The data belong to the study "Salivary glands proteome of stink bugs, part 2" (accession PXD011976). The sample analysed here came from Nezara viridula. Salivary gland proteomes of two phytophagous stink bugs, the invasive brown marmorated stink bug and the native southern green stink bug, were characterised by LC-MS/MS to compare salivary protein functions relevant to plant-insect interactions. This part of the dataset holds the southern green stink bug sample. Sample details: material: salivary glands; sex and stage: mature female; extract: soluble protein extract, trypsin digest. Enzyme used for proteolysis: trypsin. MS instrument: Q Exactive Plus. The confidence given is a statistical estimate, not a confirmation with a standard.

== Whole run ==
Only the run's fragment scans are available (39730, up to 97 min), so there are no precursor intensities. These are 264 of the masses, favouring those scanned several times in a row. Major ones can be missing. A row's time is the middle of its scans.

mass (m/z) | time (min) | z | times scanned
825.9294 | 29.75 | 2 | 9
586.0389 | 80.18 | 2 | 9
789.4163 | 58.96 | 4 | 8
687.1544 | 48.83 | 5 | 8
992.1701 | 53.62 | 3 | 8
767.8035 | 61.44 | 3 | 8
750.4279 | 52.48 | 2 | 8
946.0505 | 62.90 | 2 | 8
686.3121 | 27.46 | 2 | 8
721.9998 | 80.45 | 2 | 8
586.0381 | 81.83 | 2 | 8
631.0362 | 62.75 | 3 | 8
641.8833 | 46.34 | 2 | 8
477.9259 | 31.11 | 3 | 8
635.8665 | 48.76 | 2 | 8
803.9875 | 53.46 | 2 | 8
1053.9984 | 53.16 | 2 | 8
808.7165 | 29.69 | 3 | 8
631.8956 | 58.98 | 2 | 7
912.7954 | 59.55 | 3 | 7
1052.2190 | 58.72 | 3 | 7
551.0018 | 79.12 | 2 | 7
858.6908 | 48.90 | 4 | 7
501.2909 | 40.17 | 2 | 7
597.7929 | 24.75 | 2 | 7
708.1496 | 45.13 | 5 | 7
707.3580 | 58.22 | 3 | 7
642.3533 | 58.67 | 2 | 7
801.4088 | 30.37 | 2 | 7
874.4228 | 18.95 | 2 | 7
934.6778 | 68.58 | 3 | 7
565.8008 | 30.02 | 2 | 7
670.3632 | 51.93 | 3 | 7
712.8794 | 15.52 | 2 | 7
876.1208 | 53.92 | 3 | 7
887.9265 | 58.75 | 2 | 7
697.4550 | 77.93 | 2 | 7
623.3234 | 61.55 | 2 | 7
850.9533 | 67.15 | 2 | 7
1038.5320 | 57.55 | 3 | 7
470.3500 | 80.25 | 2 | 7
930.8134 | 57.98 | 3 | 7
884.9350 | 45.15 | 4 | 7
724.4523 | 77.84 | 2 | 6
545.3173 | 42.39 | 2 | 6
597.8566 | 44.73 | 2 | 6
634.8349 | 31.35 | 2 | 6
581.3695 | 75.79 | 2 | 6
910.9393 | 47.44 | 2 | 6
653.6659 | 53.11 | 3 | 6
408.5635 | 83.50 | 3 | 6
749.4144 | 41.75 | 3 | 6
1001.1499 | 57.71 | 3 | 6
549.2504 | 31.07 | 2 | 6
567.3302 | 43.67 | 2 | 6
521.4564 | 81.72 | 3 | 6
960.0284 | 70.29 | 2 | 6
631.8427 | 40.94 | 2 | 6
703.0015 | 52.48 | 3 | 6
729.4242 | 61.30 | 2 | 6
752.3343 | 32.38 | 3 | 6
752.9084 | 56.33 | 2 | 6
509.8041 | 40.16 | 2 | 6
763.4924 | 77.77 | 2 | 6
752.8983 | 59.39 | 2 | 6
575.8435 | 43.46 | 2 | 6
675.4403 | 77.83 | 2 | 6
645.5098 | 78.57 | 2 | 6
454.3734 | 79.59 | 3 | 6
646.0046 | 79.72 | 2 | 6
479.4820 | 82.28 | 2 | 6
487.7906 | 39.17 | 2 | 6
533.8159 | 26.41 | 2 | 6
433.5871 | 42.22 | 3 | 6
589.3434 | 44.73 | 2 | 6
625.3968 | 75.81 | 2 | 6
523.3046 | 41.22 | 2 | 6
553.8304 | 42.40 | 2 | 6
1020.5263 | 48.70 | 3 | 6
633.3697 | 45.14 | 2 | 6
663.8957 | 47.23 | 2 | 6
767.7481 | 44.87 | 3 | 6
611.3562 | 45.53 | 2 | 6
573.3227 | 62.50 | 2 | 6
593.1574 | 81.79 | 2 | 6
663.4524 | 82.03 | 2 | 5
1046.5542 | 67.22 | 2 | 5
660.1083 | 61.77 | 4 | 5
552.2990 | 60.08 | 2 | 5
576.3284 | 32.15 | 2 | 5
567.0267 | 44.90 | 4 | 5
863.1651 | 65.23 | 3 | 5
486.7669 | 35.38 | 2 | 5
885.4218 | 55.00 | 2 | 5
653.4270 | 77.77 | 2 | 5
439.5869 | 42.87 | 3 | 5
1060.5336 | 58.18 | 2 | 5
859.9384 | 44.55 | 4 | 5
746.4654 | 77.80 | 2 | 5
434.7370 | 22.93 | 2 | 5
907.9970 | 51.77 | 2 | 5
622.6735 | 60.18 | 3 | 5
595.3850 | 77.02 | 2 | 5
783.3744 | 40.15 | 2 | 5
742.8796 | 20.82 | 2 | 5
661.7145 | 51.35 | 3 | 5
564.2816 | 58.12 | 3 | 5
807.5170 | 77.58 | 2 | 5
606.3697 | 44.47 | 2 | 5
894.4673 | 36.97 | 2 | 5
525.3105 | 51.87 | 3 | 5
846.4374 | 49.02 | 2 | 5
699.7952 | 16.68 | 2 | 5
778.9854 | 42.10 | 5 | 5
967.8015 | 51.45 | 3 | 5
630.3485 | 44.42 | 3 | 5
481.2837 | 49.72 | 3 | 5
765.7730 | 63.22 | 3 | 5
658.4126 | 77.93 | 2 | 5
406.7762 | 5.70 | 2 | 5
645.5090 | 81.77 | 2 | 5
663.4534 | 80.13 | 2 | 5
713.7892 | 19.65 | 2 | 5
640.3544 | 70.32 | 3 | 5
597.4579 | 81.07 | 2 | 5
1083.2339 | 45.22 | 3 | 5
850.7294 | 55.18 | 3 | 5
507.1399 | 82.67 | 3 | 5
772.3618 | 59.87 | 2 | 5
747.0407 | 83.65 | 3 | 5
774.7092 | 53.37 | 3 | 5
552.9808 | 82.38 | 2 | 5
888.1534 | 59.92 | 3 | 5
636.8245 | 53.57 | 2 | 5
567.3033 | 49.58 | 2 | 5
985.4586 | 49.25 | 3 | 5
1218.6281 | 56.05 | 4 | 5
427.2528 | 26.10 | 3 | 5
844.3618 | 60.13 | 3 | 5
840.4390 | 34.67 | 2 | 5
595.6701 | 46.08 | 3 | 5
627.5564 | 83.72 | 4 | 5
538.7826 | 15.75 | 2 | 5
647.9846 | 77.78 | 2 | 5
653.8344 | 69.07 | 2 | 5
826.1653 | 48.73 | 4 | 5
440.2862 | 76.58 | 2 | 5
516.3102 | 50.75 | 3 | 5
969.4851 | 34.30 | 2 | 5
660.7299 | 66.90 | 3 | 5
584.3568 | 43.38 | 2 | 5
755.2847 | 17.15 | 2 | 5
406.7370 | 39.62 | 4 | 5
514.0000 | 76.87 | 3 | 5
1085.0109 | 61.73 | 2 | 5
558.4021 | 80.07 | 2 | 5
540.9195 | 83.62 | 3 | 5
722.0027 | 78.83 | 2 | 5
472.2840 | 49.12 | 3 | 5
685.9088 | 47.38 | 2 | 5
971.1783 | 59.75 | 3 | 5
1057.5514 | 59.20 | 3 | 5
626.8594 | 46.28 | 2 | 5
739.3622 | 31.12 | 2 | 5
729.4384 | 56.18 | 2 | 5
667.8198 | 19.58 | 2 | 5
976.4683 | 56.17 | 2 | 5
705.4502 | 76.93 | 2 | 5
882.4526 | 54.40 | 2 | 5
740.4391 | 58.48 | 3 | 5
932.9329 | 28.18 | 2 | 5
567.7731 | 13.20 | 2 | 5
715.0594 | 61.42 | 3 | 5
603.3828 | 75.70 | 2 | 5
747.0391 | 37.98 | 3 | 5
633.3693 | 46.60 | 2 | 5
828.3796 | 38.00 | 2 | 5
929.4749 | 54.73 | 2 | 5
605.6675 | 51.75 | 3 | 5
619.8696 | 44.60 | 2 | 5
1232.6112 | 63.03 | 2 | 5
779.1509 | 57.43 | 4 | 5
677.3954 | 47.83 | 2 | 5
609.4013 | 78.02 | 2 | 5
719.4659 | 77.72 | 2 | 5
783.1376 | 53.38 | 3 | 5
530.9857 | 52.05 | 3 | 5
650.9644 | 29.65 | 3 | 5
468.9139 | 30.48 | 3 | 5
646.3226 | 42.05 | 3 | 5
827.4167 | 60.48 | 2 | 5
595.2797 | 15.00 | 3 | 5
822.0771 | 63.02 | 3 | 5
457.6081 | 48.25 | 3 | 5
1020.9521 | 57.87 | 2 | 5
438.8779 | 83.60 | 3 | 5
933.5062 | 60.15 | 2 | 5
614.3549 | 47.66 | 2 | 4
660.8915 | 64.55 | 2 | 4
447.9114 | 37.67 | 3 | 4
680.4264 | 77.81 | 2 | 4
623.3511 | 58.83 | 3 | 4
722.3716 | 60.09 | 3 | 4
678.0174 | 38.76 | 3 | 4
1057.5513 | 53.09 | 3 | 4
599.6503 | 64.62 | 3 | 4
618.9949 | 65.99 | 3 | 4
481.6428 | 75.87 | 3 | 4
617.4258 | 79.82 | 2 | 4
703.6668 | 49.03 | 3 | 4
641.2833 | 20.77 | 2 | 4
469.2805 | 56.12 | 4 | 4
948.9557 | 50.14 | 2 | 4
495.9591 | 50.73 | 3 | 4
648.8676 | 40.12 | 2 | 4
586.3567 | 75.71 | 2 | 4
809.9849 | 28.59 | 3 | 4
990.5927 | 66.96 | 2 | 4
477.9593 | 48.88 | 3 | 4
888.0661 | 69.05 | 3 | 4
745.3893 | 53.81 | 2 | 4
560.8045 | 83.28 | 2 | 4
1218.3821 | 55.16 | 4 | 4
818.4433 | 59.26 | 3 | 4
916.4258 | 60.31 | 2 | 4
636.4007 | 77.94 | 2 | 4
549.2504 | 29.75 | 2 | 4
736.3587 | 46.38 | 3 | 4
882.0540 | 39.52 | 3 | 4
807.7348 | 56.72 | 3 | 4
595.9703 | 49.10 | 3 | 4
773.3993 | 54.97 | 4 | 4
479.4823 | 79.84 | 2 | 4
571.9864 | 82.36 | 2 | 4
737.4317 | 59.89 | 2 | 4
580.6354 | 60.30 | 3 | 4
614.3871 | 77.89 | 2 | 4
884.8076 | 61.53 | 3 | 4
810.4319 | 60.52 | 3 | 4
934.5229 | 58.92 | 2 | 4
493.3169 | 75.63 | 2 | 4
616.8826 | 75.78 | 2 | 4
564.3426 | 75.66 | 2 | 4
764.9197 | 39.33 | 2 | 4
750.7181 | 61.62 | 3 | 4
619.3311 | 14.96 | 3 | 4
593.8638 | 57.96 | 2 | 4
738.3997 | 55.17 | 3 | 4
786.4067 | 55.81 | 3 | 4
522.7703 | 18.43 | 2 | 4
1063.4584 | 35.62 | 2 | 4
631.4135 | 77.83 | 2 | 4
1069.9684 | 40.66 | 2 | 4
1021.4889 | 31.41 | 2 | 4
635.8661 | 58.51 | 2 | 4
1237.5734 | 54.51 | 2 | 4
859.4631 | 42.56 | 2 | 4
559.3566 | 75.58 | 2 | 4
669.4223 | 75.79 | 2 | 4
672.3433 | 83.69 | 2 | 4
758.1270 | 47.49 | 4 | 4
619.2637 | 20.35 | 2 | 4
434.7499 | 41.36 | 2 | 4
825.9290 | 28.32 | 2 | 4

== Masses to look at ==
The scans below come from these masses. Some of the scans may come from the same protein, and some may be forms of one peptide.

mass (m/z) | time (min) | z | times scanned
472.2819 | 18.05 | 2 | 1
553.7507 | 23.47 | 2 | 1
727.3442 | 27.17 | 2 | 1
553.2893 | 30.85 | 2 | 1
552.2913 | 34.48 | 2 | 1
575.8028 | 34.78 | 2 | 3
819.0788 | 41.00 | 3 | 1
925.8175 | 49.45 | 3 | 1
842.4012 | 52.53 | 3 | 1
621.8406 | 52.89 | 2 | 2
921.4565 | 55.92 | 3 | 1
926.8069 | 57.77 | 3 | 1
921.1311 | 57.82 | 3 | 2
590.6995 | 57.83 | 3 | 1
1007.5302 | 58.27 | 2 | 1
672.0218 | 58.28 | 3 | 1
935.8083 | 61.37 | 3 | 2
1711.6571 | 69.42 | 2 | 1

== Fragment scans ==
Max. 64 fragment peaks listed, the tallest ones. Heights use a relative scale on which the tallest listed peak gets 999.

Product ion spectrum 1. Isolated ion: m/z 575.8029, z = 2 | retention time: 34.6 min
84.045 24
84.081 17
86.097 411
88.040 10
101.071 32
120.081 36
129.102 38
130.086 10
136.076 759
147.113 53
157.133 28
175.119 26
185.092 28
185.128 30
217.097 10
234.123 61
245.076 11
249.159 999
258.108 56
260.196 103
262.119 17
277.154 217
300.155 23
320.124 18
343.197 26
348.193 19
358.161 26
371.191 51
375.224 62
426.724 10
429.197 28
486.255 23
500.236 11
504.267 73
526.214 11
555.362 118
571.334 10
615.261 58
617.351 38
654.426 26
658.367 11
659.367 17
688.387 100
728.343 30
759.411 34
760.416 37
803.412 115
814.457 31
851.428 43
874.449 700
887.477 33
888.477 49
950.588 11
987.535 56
Peptide candidates:
1. YIADAIEDLK: firm, 99%
From: Neuropeptide (NEZAVI_LOCUS7251, A0A9P0H8M8)
Identified fragments:
m/z 147.113: y1
m/z 260.196: y2
m/z 375.224: y3
m/z 504.267: y4
m/z 617.351: y5
m/z 688.387: y6
m/z 803.412: y7
m/z 874.449: y8
m/z 987.535: y9
m/z 277.154: b2
m/z 348.193: b3
m/z 129.102: y1-H2O
m/z 130.086: y1-NH3
m/z 486.255: y4-H2O
m/z 249.159: a2
m/z 157.133: internal IA-CO
m/z 185.128: internal IA
m/z 245.076: internal ED
m/z 258.108: internal ADA
m/z 300.155: internal IAD
m/z 358.161: internal IED
m/z 371.191: internal IADA
m/z 429.197: internal DAIE
m/z 84.045: Imm-E-H2O
m/z 84.081: Imm-K-NH3
m/z 86.097: Imm-L/I
m/z 88.040: Imm-D
m/z 136.076: Imm-Y

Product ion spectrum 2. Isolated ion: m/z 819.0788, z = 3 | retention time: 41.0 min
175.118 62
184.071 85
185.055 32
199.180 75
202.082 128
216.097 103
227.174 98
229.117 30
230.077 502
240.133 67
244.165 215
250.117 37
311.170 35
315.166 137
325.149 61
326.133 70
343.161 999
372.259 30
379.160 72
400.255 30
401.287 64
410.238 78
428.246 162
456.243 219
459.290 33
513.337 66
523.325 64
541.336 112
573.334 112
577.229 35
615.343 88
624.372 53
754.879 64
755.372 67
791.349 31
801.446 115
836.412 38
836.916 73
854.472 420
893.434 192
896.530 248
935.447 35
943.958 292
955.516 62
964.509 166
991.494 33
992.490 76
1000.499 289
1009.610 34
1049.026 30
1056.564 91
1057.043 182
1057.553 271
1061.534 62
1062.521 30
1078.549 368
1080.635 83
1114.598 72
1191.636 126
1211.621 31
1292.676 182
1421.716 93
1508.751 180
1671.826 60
Peptide candidates:
1. NDLLLTNYSETINYEVNSKPK: good, 90%
From: Bis(5'-nucleosyl)-tetraphosphatase [asymmetrical] (NEZAVI_LOCUS7562, A0A9P0MGS6)
Identified fragments:
m/z 244.165: y2
m/z 372.259: y3
m/z 459.290: y4
m/z 573.334: y5
m/z 801.446: y7
m/z 964.509: y8
m/z 1078.549: y9
m/z 1191.636: y10
m/z 1292.676: y11
m/z 1421.716: y12
m/z 1508.751: y13
m/z 754.879: y13^2
m/z 1671.826: y14
m/z 836.412: y14^2
m/z 893.434: y15^2
m/z 943.958: y16^2
m/z 1000.499: y17^2
m/z 1057.043: y18^2
m/z 230.077: b2
m/z 343.161: b3
m/z 456.243: b4
m/z 1061.534: y9-NH3
m/z 935.447: y16-NH3^2
m/z 991.494: y17-H2O^2
m/z 325.149: b3-H2O
m/z 326.133: b3-NH3
m/z 202.082: a2
m/z 315.166: a3
m/z 428.246: a4
m/z 199.180: internal LL-CO
m/z 216.097: internal TN
m/z 227.174: internal LL
m/z 229.117: internal DL
m/z 379.160: internal TNY
m/z 836.916: y14^2 iso1
m/z 1057.553: y18^2 iso1

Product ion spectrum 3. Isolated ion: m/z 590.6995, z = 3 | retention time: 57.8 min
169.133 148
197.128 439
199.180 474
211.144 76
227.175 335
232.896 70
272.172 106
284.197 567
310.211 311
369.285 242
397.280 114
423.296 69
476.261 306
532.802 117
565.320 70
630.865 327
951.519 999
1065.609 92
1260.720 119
Peptide candidates:
1. LLGIIPVLPAFAGHVPR: firm, 99%
From: Alpha-N-acetylglucosaminidase (NEZAVI_LOCUS6131, A0A9P0H5S4)
Identified fragments:
m/z 272.172: y2
m/z 565.320: y5
m/z 951.519: y9
m/z 476.261: y9^2
m/z 532.802: y10^2
m/z 1260.720: y12
m/z 630.865: y12^2
m/z 227.175: b2
m/z 284.197: b3
m/z 397.280: b4
m/z 199.180: a2
m/z 369.285: a4
m/z 169.133: internal PV-CO
m/z 197.128: internal PV
m/z 211.144: internal IP
m/z 310.211: internal IPV
m/z 423.296: internal IIPV

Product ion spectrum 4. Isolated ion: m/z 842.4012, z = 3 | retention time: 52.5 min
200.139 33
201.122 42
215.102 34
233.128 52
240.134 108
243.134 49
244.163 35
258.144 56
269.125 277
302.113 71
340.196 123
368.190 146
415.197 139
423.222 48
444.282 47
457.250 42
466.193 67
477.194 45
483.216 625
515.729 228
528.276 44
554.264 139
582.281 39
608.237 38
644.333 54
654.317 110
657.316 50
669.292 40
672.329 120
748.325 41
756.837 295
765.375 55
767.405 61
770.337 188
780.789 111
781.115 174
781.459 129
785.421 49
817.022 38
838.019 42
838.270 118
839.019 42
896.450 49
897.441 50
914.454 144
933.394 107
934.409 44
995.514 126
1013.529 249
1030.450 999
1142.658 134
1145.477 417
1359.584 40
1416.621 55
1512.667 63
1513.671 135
Peptide candidates:
1. EKDWIIEVPGNVDPYTDMFEK: firm, 99%
From: Ribosome biogenesis regulatory protein (NEZAVI_LOCUS2142, A0A9P0E9U8)
Identified fragments:
m/z 423.222: y3
m/z 554.264: y4
m/z 669.292: y5
m/z 770.337: y6
m/z 933.394: y7
m/z 1030.450: y8
m/z 515.729: y8^2
m/z 1145.477: y9
m/z 1512.667: y13
m/z 756.837: y13^2
m/z 258.144: b2
m/z 672.329: b5
m/z 785.421: b6
m/z 914.454: b7
m/z 1013.529: b8
m/z 269.125: y4-NH3^2
m/z 748.325: y13-NH3^2
m/z 240.134: b2-H2O
m/z 654.317: b5-H2O
m/z 767.405: b6-H2O
m/z 896.450: b7-H2O
m/z 897.441: b7-NH3
m/z 995.514: b8-H2O
m/z 215.102: internal VD
m/z 243.134: internal IE
m/z 302.113: internal DW
m/z 368.190: internal VPGN
m/z 415.197: internal DWI
m/z 477.194: internal DPYT
m/z 483.216: internal PGNVD
m/z 528.276: internal DWII
m/z 608.237: internal PYTDM

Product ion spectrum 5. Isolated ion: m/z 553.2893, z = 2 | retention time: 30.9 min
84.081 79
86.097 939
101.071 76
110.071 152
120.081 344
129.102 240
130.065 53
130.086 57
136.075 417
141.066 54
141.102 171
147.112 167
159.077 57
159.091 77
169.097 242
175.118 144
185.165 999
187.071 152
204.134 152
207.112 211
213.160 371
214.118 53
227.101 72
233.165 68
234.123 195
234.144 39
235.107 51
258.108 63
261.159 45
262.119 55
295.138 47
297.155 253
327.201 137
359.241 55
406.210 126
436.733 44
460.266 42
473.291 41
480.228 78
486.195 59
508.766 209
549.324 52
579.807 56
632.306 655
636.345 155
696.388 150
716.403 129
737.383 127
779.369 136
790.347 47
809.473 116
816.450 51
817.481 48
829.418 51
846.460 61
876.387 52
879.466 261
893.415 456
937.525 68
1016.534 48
Peptide candidates:
1. LVNFPEMQK: firm, 99%
From: Bis(5'-nucleosyl)-tetraphosphatase [asymmetrical] (NEZAVI_LOCUS7562, A0A9P0MGS6)
Identified fragments:
m/z 147.112: y1
m/z 406.210: y3
m/z 632.306: y5
m/z 779.369: y6
m/z 893.415: y7
m/z 213.160: b2
m/z 327.201: b3
m/z 129.102: y1-H2O
m/z 130.086: y1-NH3
m/z 876.387: y7-NH3
m/z 185.165: a2
m/z 214.118: internal VN
m/z 227.101: internal PE
m/z 234.123: internal NF-CO
m/z 262.119: internal NF
m/z 84.081: Imm-K-NH3
m/z 86.097: Imm-L/I
m/z 101.071: Imm-Q
m/z 120.081: Imm-F
Apparently also in the isolation window: ADAMLAAHYASQAALR, 3+, precursor 553.95. Ions: y1 175.118, b2 187.071, b3 258.108, y3 359.241, y7 716.403, y8 879.466

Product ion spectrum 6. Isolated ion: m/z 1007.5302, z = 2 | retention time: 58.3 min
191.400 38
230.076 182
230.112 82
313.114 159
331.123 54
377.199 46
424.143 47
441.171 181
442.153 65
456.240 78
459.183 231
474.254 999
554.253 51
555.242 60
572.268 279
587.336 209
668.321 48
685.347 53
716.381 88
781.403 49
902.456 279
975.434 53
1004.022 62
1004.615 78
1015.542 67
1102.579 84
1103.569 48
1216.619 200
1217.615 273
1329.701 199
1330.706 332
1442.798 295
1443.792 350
Peptide candidates:
1. DNTQILLNSIWELPTEK: firm, 99%
From: Ribosome biogenesis regulatory protein (NEZAVI_LOCUS2142, A0A9P0E9U8)
Identified fragments:
m/z 377.199: y3
m/z 474.254: y4
m/z 587.336: y5
m/z 716.381: y6
m/z 902.456: y7
m/z 1015.542: y8
m/z 1102.579: y9
m/z 1216.619: y10
m/z 1329.701: y11
m/z 1442.798: y12
m/z 230.076: b2
m/z 331.123: b3
m/z 459.183: b4
m/z 572.268: b5
m/z 685.347: b6
m/z 456.240: y4-H2O
m/z 313.114: b3-H2O
m/z 441.171: b4-H2O
m/z 442.153: b4-NH3
m/z 554.253: b5-H2O
m/z 555.242: b5-NH3
m/z 668.321: b6-NH3
m/z 781.403: b7-NH3
m/z 230.112: internal TQ
m/z 1217.615: y10 iso1
m/z 1443.792: y12 iso1

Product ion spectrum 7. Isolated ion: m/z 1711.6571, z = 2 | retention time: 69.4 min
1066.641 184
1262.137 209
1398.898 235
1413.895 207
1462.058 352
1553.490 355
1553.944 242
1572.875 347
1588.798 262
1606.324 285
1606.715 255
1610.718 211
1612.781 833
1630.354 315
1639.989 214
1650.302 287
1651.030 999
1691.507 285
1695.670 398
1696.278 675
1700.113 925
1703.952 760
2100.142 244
Peptide candidates: no confident match

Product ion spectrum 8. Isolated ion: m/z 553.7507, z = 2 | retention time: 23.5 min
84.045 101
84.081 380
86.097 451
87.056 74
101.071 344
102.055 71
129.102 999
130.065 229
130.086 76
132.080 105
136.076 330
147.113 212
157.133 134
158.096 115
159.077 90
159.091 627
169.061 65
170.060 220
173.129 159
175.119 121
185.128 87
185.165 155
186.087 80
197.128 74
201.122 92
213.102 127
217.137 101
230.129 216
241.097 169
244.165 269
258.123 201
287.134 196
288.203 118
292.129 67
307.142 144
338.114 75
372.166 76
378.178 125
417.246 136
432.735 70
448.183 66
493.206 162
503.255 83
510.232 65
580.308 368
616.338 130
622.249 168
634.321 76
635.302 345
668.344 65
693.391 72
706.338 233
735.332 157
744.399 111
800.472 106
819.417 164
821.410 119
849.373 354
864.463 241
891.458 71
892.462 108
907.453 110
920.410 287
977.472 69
Peptide candidates:
1. WANLEDAC[Carbamidomethyl]K: firm, 99%
From: Bis(5'-nucleosyl)-tetraphosphatase [asymmetrical] (NEZAVI_LOCUS7562, A0A9P0MGS6)
Identified fragments:
m/z 147.113: y1
m/z 307.142: y2
m/z 378.178: y3
m/z 493.206: y4
m/z 622.249: y5
m/z 735.332: y6
m/z 849.373: y7
m/z 920.410: y8
m/z 258.123: b2
m/z 372.166: b3
m/z 129.102: y1-H2O
m/z 130.086: y1-NH3
m/z 230.129: a2
m/z 84.045: Imm-E-H2O
m/z 84.081: Imm-K-NH3
m/z 86.097: Imm-L/I
m/z 87.056: Imm-N
m/z 102.055: Imm-E
m/z 159.091: Imm-W

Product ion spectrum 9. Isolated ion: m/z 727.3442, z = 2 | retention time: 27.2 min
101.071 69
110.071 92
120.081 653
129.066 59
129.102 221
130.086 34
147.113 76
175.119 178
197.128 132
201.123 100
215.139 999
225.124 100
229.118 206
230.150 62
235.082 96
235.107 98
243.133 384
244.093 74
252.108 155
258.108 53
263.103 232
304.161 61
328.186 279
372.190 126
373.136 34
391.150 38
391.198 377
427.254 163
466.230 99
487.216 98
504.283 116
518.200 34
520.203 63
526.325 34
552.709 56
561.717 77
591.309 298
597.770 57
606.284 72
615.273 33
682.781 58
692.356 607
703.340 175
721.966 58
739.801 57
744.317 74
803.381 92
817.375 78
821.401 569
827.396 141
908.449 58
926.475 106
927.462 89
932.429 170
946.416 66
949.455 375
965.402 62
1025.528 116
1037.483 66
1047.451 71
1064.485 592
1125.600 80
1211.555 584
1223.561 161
Peptide candidates:
1. EIFDQETSISER: firm, 99%
From: Ribosome biogenesis regulatory protein (NEZAVI_LOCUS2142, A0A9P0E9U8)
Identified fragments:
m/z 175.119: y1
m/z 304.161: y2
m/z 391.198: y3
m/z 504.283: y4
m/z 591.309: y5
m/z 692.356: y6
m/z 821.401: y7
m/z 949.455: y8
m/z 1064.485: y9
m/z 1211.555: y10
m/z 606.284: y10^2
m/z 243.133: b2
m/z 803.381: y7-H2O
m/z 932.429: y8-NH3
m/z 466.230: y8-H2O^2
m/z 1047.451: y9-NH3
m/z 597.770: y10-NH3^2
m/z 225.124: b2-H2O
m/z 372.190: b3-H2O
m/z 487.216: b4-H2O
m/z 615.273: b5-H2O
m/z 744.317: b6-H2O
m/z 215.139: a2
m/z 201.123: internal SI
m/z 235.107: internal FD-CO
m/z 244.093: internal DQ
m/z 258.108: internal QE
m/z 263.103: internal FD
m/z 373.136: internal DQE
m/z 520.203: internal FDQE
m/z 101.071: Imm-Q
m/z 120.081: Imm-F
Apparently also in the isolation window: DLVVVVGAHDVNSK, 2+, precursor 726.40. Ions: y1 147.113, b2 229.118, b3 328.186, b4 427.254, b5 526.325, y8 827.396, y9 926.475

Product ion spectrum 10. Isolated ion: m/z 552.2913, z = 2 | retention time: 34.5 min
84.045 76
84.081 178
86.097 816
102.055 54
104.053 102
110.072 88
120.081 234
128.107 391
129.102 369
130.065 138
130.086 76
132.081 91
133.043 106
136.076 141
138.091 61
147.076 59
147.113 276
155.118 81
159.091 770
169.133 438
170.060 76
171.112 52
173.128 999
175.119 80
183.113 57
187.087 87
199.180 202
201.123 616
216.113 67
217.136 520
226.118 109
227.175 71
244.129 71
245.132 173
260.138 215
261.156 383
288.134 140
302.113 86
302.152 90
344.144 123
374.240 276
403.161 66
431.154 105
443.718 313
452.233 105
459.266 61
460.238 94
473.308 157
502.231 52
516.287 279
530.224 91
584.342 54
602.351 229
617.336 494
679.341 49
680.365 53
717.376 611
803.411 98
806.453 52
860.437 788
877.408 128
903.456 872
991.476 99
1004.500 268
Peptide candidates:
1. VTWDEVLNK: firm, 99%
From: Ribosome biogenesis regulatory protein (NEZAVI_LOCUS2142, A0A9P0E9U8)
Identified fragments:
m/z 147.113: y1
m/z 261.156: y2
m/z 374.240: y3
m/z 473.308: y4
m/z 602.351: y5
m/z 717.376: y6
m/z 903.456: y7
m/z 452.233: y7^2
m/z 1004.500: y8
m/z 201.123: b2
m/z 502.231: b4
m/z 129.102: y1-H2O
m/z 130.086: y1-NH3
m/z 244.129: y2-NH3
m/z 584.342: y5-H2O
m/z 443.718: y7-NH3^2
m/z 183.113: b2-H2O
m/z 173.128: a2
m/z 260.138: internal TW-CO
m/z 288.134: internal TW
m/z 302.113: internal WD
m/z 344.144: internal DEV
m/z 403.161: internal TWD
m/z 431.154: internal WDE
m/z 530.224: internal WDEV
m/z 84.045: Imm-E-H2O
m/z 84.081: Imm-K-NH3
m/z 86.097: Imm-L/I
m/z 102.055: Imm-E
m/z 159.091: Imm-W

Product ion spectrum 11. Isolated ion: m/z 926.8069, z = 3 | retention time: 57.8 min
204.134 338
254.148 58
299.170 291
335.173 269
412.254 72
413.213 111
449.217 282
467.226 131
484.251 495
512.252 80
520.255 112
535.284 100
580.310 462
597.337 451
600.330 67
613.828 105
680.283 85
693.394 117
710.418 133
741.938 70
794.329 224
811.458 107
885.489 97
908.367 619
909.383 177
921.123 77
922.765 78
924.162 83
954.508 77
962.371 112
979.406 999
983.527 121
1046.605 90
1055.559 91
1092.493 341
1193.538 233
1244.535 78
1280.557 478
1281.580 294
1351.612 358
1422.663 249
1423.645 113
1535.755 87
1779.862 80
Peptide candidates:
1. ANINAILTGNP[Oxidation]FLAASTIANNC[Carbamidomethyl]ANMGK at M+1: good, 90%
From: Neuropeptide (NEZAVI_LOCUS7251, A0A9P0H8M8)
Identified fragments:
m/z 204.134: y2
m/z 335.173: y3
m/z 449.217: y4
m/z 520.255: y5
m/z 680.283: y6
m/z 794.329: y7
m/z 908.367: y8
m/z 979.406: y9
m/z 1092.493: y10
m/z 1193.538: y11
m/z 1280.557: y12
m/z 1351.612: y13
m/z 299.170: b3
m/z 413.213: b4
m/z 484.251: b5
m/z 597.337: b6
m/z 710.418: b7
m/z 811.458: b8
m/z 962.371: y9-NH3
m/z 467.226: b5-NH3
m/z 580.310: b6-NH3
m/z 693.394: b7-NH3
m/z 412.254: internal INAI

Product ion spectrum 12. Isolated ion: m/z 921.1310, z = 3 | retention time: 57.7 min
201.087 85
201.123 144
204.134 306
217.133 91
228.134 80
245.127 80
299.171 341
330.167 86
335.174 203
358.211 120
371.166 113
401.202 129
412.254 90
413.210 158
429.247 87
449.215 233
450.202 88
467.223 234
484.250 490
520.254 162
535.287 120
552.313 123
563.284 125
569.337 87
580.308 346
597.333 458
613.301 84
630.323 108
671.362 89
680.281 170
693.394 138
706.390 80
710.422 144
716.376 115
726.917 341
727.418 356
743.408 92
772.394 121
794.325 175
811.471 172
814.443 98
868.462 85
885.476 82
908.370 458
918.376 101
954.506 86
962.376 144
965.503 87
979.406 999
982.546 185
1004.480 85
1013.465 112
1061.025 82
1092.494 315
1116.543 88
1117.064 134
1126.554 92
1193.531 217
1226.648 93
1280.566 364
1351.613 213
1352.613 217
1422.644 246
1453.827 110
Peptide candidates:
1. ANINAILTGNPFLAASTIANNC[Carbamidomethyl]ANMGK: firm, 99%
From: Neuropeptide (NEZAVI_LOCUS7251, A0A9P0H8M8)
Identified fragments:
m/z 204.134: y2
m/z 335.174: y3
m/z 449.215: y4
m/z 520.254: y5
m/z 680.281: y6
m/z 794.325: y7
m/z 908.370: y8
m/z 979.406: y9
m/z 1092.494: y10
m/z 1193.531: y11
m/z 1280.566: y12
m/z 1351.613: y13
m/z 1422.644: y14
m/z 299.171: b3
m/z 413.210: b4
m/z 484.250: b5
m/z 597.333: b6
m/z 710.422: b7
m/z 811.471: b8
m/z 982.546: b10
m/z 1226.648: b12
m/z 962.376: y9-NH3
m/z 467.223: b5-NH3
m/z 580.308: b6-NH3
m/z 693.394: b7-NH3
m/z 965.503: b10-NH3
m/z 569.337: a6
m/z 217.133: internal PF-CO
m/z 228.134: internal NI
m/z 245.127: internal PF
m/z 358.211: internal PFL
m/z 412.254: internal INAI
m/z 429.247: internal PFLA
m/z 1352.613: y13 iso1

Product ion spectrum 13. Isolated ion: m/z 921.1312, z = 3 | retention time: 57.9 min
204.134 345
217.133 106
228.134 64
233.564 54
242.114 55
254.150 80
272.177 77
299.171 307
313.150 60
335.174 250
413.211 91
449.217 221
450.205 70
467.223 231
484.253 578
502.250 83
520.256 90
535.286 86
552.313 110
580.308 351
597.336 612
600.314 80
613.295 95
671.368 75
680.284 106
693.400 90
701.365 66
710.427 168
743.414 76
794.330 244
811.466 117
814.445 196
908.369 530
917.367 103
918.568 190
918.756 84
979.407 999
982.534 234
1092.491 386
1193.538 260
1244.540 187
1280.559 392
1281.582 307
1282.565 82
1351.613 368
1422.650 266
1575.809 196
Same precursor as scan 12 and at about the same time. Shared peaks include that scan's y7, y8, y9, y10, y11, y12, y13 and y14.
Peptide candidates:
1. ANINAILTGNPFLAASTIANNC[Carbamidomethyl]ANMGK: firm, 99%
From: Neuropeptide (NEZAVI_LOCUS7251, A0A9P0H8M8)
Identified fragments:
m/z 204.134: y2
m/z 335.174: y3
m/z 449.217: y4
m/z 520.256: y5
m/z 680.284: y6
m/z 794.330: y7
m/z 908.369: y8
m/z 979.407: y9
m/z 1092.491: y10
m/z 1193.538: y11
m/z 1280.559: y12
m/z 1351.613: y13
m/z 1422.650: y14
m/z 299.171: b3
m/z 413.211: b4
m/z 484.253: b5
m/z 597.336: b6
m/z 710.427: b7
m/z 811.466: b8
m/z 982.534: b10
m/z 467.223: b5-NH3
m/z 580.308: b6-NH3
m/z 693.400: b7-NH3
m/z 228.134: internal NI

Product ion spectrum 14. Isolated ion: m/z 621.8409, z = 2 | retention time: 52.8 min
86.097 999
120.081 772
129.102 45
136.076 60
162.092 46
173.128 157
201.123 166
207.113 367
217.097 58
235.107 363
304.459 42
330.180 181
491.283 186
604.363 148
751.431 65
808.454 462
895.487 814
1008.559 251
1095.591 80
Peptide candidates:
1. FSISGFISSVAK: firm, 99%
From: Neuropeptide (NEZAVI_LOCUS7251, A0A9P0H8M8)
Identified fragments:
m/z 491.283: y5
m/z 604.363: y6
m/z 751.431: y7
m/z 808.454: y8
m/z 895.487: y9
m/z 1008.559: y10
m/z 1095.591: y11
m/z 235.107: b2
m/z 129.102: y1-H2O
m/z 201.123: y2-NH3
m/z 217.097: b2-H2O
m/z 330.180: b3-H2O
m/z 207.113: a2
m/z 86.097: Imm-L/I
m/z 120.081: Imm-F

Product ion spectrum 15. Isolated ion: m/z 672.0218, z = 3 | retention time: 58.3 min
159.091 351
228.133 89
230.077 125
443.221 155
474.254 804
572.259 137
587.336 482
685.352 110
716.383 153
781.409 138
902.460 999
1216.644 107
Same neutral mass as scan 6, in a different charge state and at about the same time. Shared peaks include scan 6's b2, b5, b6, y4, y5, y6 and y7.
Peptide candidates:
1. DNTQILLNSIWELPTEK: firm, 99%
From: Ribosome biogenesis regulatory protein (NEZAVI_LOCUS2142, A0A9P0E9U8)
Identified fragments:
m/z 474.254: y4
m/z 587.336: y5
m/z 716.383: y6
m/z 902.460: y7
m/z 230.077: b2
m/z 572.259: b5
m/z 685.352: b6
m/z 443.221: y7-NH3^2
m/z 781.409: b7-NH3
m/z 228.133: internal LN
m/z 159.091: Imm-W

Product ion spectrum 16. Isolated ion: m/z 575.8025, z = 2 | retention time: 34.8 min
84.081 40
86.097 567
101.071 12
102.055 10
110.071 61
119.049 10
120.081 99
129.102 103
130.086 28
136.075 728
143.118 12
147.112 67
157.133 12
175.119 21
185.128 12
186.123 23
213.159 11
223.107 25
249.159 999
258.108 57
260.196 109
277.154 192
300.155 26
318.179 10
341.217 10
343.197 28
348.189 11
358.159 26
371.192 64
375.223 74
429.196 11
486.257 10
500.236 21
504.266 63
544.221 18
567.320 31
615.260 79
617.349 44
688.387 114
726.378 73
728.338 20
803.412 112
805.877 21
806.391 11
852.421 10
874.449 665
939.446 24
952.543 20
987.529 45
Same precursor as scan 1 and at about the same time. Recurring here: that scan's y2, y3, y4, y5, y6, y7, y8 and y9.
Peptide candidates:
1. YIADAIEDLK: firm, 99%
From: Neuropeptide (NEZAVI_LOCUS7251, A0A9P0H8M8)
Identified fragments:
m/z 147.112: y1
m/z 260.196: y2
m/z 375.223: y3
m/z 504.266: y4
m/z 617.349: y5
m/z 688.387: y6
m/z 803.412: y7
m/z 874.449: y8
m/z 987.529: y9
m/z 277.154: b2
m/z 348.189: b3
m/z 129.102: y1-H2O
m/z 130.086: y1-NH3
m/z 486.257: y4-H2O
m/z 249.159: a2
m/z 157.133: internal IA-CO
m/z 185.128: internal IA
m/z 258.108: internal ADA
m/z 300.155: internal IAD
m/z 358.159: internal IED
m/z 371.192: internal IADA
m/z 429.196: internal DAIE
m/z 84.081: Imm-K-NH3
m/z 86.097: Imm-L/I
m/z 102.055: Imm-E
m/z 136.075: Imm-Y

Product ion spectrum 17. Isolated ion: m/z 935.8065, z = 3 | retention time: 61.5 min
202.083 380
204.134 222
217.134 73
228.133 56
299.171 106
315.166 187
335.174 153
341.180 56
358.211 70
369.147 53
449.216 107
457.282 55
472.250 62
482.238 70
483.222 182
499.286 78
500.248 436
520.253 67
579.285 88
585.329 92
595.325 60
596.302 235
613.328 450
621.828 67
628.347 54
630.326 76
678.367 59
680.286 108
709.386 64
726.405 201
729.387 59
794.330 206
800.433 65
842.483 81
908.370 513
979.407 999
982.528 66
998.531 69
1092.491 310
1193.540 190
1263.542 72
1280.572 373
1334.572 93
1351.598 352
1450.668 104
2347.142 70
Peptide candidates:
1. SNINAILTGNPFLVASTIANNC[Carbamidomethyl]ANMGK: firm, 99%
From: Neuropeptide (NEZAVI_LOCUS7251, A0A9P0H8M8)
Identified fragments:
m/z 204.134: y2
m/z 335.174: y3
m/z 449.216: y4
m/z 520.253: y5
m/z 680.286: y6
m/z 794.330: y7
m/z 908.370: y8
m/z 979.407: y9
m/z 1092.491: y10
m/z 1193.540: y11
m/z 1280.572: y12
m/z 1351.598: y13
m/z 1450.668: y14
m/z 202.083: b2
m/z 315.166: b3
m/z 500.248: b5
m/z 613.328: b6
m/z 726.405: b7
m/z 998.531: b10
m/z 1263.542: y12-NH3
m/z 1334.572: y13-NH3
m/z 482.238: b5-H2O
m/z 483.222: b5-NH3
m/z 595.325: b6-H2O
m/z 596.302: b6-NH3
m/z 709.386: b7-NH3
m/z 472.250: a5
m/z 228.133: internal NI
m/z 299.171: internal INA
m/z 358.211: internal PFL
m/z 457.282: internal PFLV

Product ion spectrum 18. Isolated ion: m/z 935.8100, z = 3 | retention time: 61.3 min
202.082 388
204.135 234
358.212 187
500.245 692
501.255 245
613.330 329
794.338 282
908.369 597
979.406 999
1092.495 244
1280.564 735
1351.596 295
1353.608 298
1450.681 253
Same precursor as scan 17 and at about the same time. Recurring here: that scan's y2, y7, y8, y9, y10, y12, y13 and y14.
Peptide candidates:
1. SNINAILTGNPFLVASTIANNC[Carbamidomethyl]ANMGK: good, 90%
From: Neuropeptide (NEZAVI_LOCUS7251, A0A9P0H8M8)
Identified fragments:
m/z 204.135: y2
m/z 794.338: y7
m/z 908.369: y8
m/z 979.406: y9
m/z 1092.495: y10
m/z 1280.564: y12
m/z 1351.596: y13
m/z 1450.681: y14
m/z 202.082: b2
m/z 500.245: b5
m/z 613.330: b6
m/z 358.212: internal PFL

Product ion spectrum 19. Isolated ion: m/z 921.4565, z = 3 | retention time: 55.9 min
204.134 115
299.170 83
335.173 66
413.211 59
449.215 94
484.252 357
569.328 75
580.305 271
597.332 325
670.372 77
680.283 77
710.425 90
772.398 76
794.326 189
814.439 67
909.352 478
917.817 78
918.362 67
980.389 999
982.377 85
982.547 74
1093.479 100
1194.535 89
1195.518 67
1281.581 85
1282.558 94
Relative to scan 13, this peptide measures about 0.98 Da heavier. Shared peaks include scan 13's b5, b6, b7, y2, y3, y4, y6 and y7. Moved by the same mass: scan 13's y8 to 909.352, y9 to 980.389, y10 to 1093.479.
Peptide candidates:
1. ANINAILTGNPFLAASTIAN[Deamidated]NC[Carbamidomethyl]ANMGK: good, 95%
From: Neuropeptide (NEZAVI_LOCUS7251, A0A9P0H8M8)
Identified fragments:
m/z 204.134: y2
m/z 335.173: y3
m/z 449.215: y4
m/z 680.283: y6
m/z 794.326: y7
m/z 909.352: y8
m/z 980.389: y9
m/z 1093.479: y10
m/z 299.170: b3
m/z 413.211: b4
m/z 484.252: b5
m/z 597.332: b6
m/z 710.425: b7
m/z 580.305: b6-NH3

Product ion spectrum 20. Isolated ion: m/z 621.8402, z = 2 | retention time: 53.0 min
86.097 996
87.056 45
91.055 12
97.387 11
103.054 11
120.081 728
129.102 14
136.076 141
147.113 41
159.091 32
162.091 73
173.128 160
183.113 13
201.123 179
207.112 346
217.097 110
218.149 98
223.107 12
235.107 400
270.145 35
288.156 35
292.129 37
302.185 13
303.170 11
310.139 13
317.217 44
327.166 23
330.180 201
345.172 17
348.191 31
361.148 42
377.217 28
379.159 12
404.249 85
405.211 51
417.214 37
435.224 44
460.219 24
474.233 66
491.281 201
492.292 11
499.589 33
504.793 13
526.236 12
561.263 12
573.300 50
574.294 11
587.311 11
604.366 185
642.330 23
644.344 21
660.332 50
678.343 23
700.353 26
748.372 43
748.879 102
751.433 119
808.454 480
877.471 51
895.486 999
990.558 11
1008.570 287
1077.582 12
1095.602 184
The same precursor as scan 14 and at about the same time. The peaks in common include that scan's b2, y5, y6, y7, y8, y9, y10 and y11.
Peptide candidates:
1. FSISGFISSVAK: firm, 99%
From: Neuropeptide (NEZAVI_LOCUS7251, A0A9P0H8M8)
Identified fragments:
m/z 147.113: y1
m/z 218.149: y2
m/z 317.217: y3
m/z 404.249: y4
m/z 491.281: y5
m/z 604.366: y6
m/z 751.433: y7
m/z 808.454: y8
m/z 895.486: y9
m/z 1008.570: y10
m/z 504.793: y10^2
m/z 1095.602: y11
m/z 235.107: b2
m/z 348.191: b3
m/z 435.224: b4
m/z 129.102: y1-H2O
m/z 201.123: y2-NH3
m/z 877.471: y9-H2O
m/z 990.558: y10-H2O
m/z 1077.582: y11-H2O
m/z 217.097: b2-H2O
m/z 330.180: b3-H2O
m/z 417.214: b4-H2O
m/z 474.233: b5-H2O
m/z 207.112: a2
m/z 270.145: internal SIS-H2O
m/z 288.156: internal SIS
m/z 292.129: internal SGF
m/z 405.211: internal ISGF
m/z 86.097: Imm-L/I
m/z 120.081: Imm-F

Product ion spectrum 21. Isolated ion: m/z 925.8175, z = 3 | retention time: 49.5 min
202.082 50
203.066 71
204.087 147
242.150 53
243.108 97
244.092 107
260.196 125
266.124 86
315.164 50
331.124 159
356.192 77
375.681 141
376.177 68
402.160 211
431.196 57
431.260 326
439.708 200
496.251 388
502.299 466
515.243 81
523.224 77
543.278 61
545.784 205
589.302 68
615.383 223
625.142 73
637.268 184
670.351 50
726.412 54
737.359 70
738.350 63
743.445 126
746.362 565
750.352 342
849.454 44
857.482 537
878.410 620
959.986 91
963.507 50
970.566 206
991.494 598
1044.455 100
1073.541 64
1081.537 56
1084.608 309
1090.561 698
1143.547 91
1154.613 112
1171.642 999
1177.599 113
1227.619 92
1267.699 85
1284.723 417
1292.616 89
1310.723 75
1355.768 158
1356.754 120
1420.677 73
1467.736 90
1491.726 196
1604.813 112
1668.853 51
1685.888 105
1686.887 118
Peptide candidates:
1. HQQENIQLVSDQAISNINQIAGNIK: firm, 99%
From: a variant or close relative of Neuropeptide (NEZAVI_LOCUS7251, A0A9P0H8M8)
Identified fragments:
m/z 260.196: y2
m/z 431.260: y4
m/z 502.299: y5
m/z 615.383: y6
m/z 743.445: y7
m/z 857.482: y8
m/z 970.566: y9
m/z 1084.608: y10
m/z 1171.642: y11
m/z 1284.723: y12
m/z 1355.768: y13
m/z 1685.888: y16
m/z 266.124: b2
m/z 523.224: b4
m/z 637.268: b5
m/z 750.352: b6
m/z 375.681: b6^2
m/z 878.410: b7
m/z 439.708: b7^2
m/z 991.494: b8
m/z 496.251: b8^2
m/z 1090.561: b9
m/z 545.784: b9^2
m/z 1177.599: b10
m/z 589.302: b10^2
m/z 1292.616: b11
m/z 1420.677: b12
m/z 1491.726: b13
m/z 746.362: b13^2
m/z 1604.813: b14
m/z 959.986: b17^2
m/z 726.412: y7-NH3
m/z 1154.613: y11-NH3
m/z 1267.699: y12-NH3
m/z 1668.853: y16-NH3
m/z 376.177: b3-H2O
m/z 431.196: b7-NH3^2
m/z 1073.541: b9-NH3
m/z 737.359: b13-H2O^2
m/z 202.082: internal SN
m/z 203.066: internal SD
m/z 242.150: internal IQ
m/z 243.108: internal NQ
m/z 244.092: internal EN
m/z 315.164: internal ISN
m/z 331.124: internal SDQ
m/z 356.192: internal NIQ
m/z 402.160: internal SDQA
m/z 1686.887: y16 iso1

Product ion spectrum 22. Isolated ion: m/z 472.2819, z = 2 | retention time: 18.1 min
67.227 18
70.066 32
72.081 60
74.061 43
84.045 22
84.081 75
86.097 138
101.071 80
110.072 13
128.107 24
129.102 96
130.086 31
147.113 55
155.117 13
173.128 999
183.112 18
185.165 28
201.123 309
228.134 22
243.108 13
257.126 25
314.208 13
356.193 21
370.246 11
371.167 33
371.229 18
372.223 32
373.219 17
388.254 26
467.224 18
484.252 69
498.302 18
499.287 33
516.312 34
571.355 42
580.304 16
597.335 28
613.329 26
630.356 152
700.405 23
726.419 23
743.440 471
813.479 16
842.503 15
Peptide candidates:
1. TVLNQQIK: firm, 99%
From: Neuropeptide (NEZAVI_LOCUS7251, A0A9P0H8M8)
Identified fragments:
m/z 147.113: y1
m/z 388.254: y3
m/z 516.312: y4
m/z 630.356: y5
m/z 743.440: y6
m/z 372.223: y6^2
m/z 842.503: y7
m/z 201.123: b2
m/z 314.208: b3
m/z 129.102: y1-H2O
m/z 130.086: y1-NH3
m/z 370.246: y3-H2O
m/z 371.229: y3-NH3
m/z 498.302: y4-H2O
m/z 499.287: y4-NH3
m/z 613.329: y5-NH3
m/z 726.419: y6-NH3
m/z 183.112: b2-H2O
m/z 74.061: a1
m/z 173.128: a2
m/z 228.134: internal LN
m/z 243.108: internal NQ
m/z 257.126: internal QQ
m/z 356.193: internal LNQ
m/z 371.167: internal NQQ
m/z 484.252: internal LNQQ
m/z 72.081: Imm-V
m/z 84.045: Imm-Q-NH3
m/z 84.081: Imm-K-NH3
m/z 86.097: Imm-L/I
m/z 101.071: Imm-Q

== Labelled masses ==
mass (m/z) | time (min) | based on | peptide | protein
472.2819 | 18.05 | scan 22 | TVLNQQIK | Neuropeptide (A0A9P0H8M8)
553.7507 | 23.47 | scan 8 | WANLEDAC[Carbamidomethyl]K | Bis(5'-nucleosyl)-tetraphosphatase [asymmetrical] (A0A9P0MGS6)
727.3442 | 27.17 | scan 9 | EIFDQETSISER | Ribosome biogenesis regulatory protein (A0A9P0E9U8)
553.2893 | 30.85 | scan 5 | LVNFPEMQK | Bis(5'-nucleosyl)-tetraphosphatase [asymmetrical] (A0A9P0MGS6)
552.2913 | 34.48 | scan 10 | VTWDEVLNK | Ribosome biogenesis regulatory protein (A0A9P0E9U8)
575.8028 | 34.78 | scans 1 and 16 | YIADAIEDLK | Neuropeptide (A0A9P0H8M8)
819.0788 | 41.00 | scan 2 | NDLLLTNYSETINYEVNSKPK | Bis(5'-nucleosyl)-tetraphosphatase [asymmetrical] (A0A9P0MGS6)
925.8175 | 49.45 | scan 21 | HQQENIQLVSDQAISNINQIAGNIK | a variant or close relative of Neuropeptide (A0A9P0H8M8)
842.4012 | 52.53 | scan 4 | EKDWIIEVPGNVDPYTDMFEK | Ribosome biogenesis regulatory protein (A0A9P0E9U8)
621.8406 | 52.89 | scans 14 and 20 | FSISGFISSVAK | Neuropeptide (A0A9P0H8M8)
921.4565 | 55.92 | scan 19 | ANINAILTGNPFLAASTIAN[Deamidated]NC[Carbamidomethyl]ANMGK | Neuropeptide (A0A9P0H8M8)
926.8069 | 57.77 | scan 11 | ANINAILTGNP[Oxidation]FLAASTIANNC[Carbamidomethyl]ANMGK at M+1 | Neuropeptide (A0A9P0H8M8)
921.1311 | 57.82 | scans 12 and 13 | ANINAILTGNPFLAASTIANNC[Carbamidomethyl]ANMGK | Neuropeptide (A0A9P0H8M8)
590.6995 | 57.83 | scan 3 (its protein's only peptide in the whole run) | LLGIIPVLPAFAGHVPR | Alpha-N-acetylglucosaminidase (A0A9P0H5S4) (rests on one peptide)
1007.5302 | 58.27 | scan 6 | DNTQILLNSIWELPTEK | Ribosome biogenesis regulatory protein (A0A9P0E9U8)
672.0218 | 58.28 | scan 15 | DNTQILLNSIWELPTEK | Ribosome biogenesis regulatory protein (A0A9P0E9U8)
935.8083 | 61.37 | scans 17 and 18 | SNINAILTGNPFLVASTIANNC[Carbamidomethyl]ANMGK | Neuropeptide (A0A9P0H8M8)
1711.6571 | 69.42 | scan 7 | unknown | -

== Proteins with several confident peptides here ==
- Scans 1, 11, 12, 13, 14, 16, 17, 18, 19, 20, 21 and 22: 6 peptides of Neuropeptide (NEZAVI_LOCUS7251, A0A9P0H8M8) or of its close relatives.
- Scans 2, 5 and 8: 3 peptides of Bis(5'-nucleosyl)-tetraphosphatase [asymmetrical] (NEZAVI_LOCUS7562, A0A9P0MGS6). These scans cover residues 65-85 and 111-128 of its 141 residues.
- Scans 4, 6, 9, 10 and 15: 4 peptides of Ribosome biogenesis regulatory protein (NEZAVI_LOCUS2142, A0A9P0E9U8). These scans cover residues 64-80, 128-136, 151-171 and 290-301 of its 333 residues.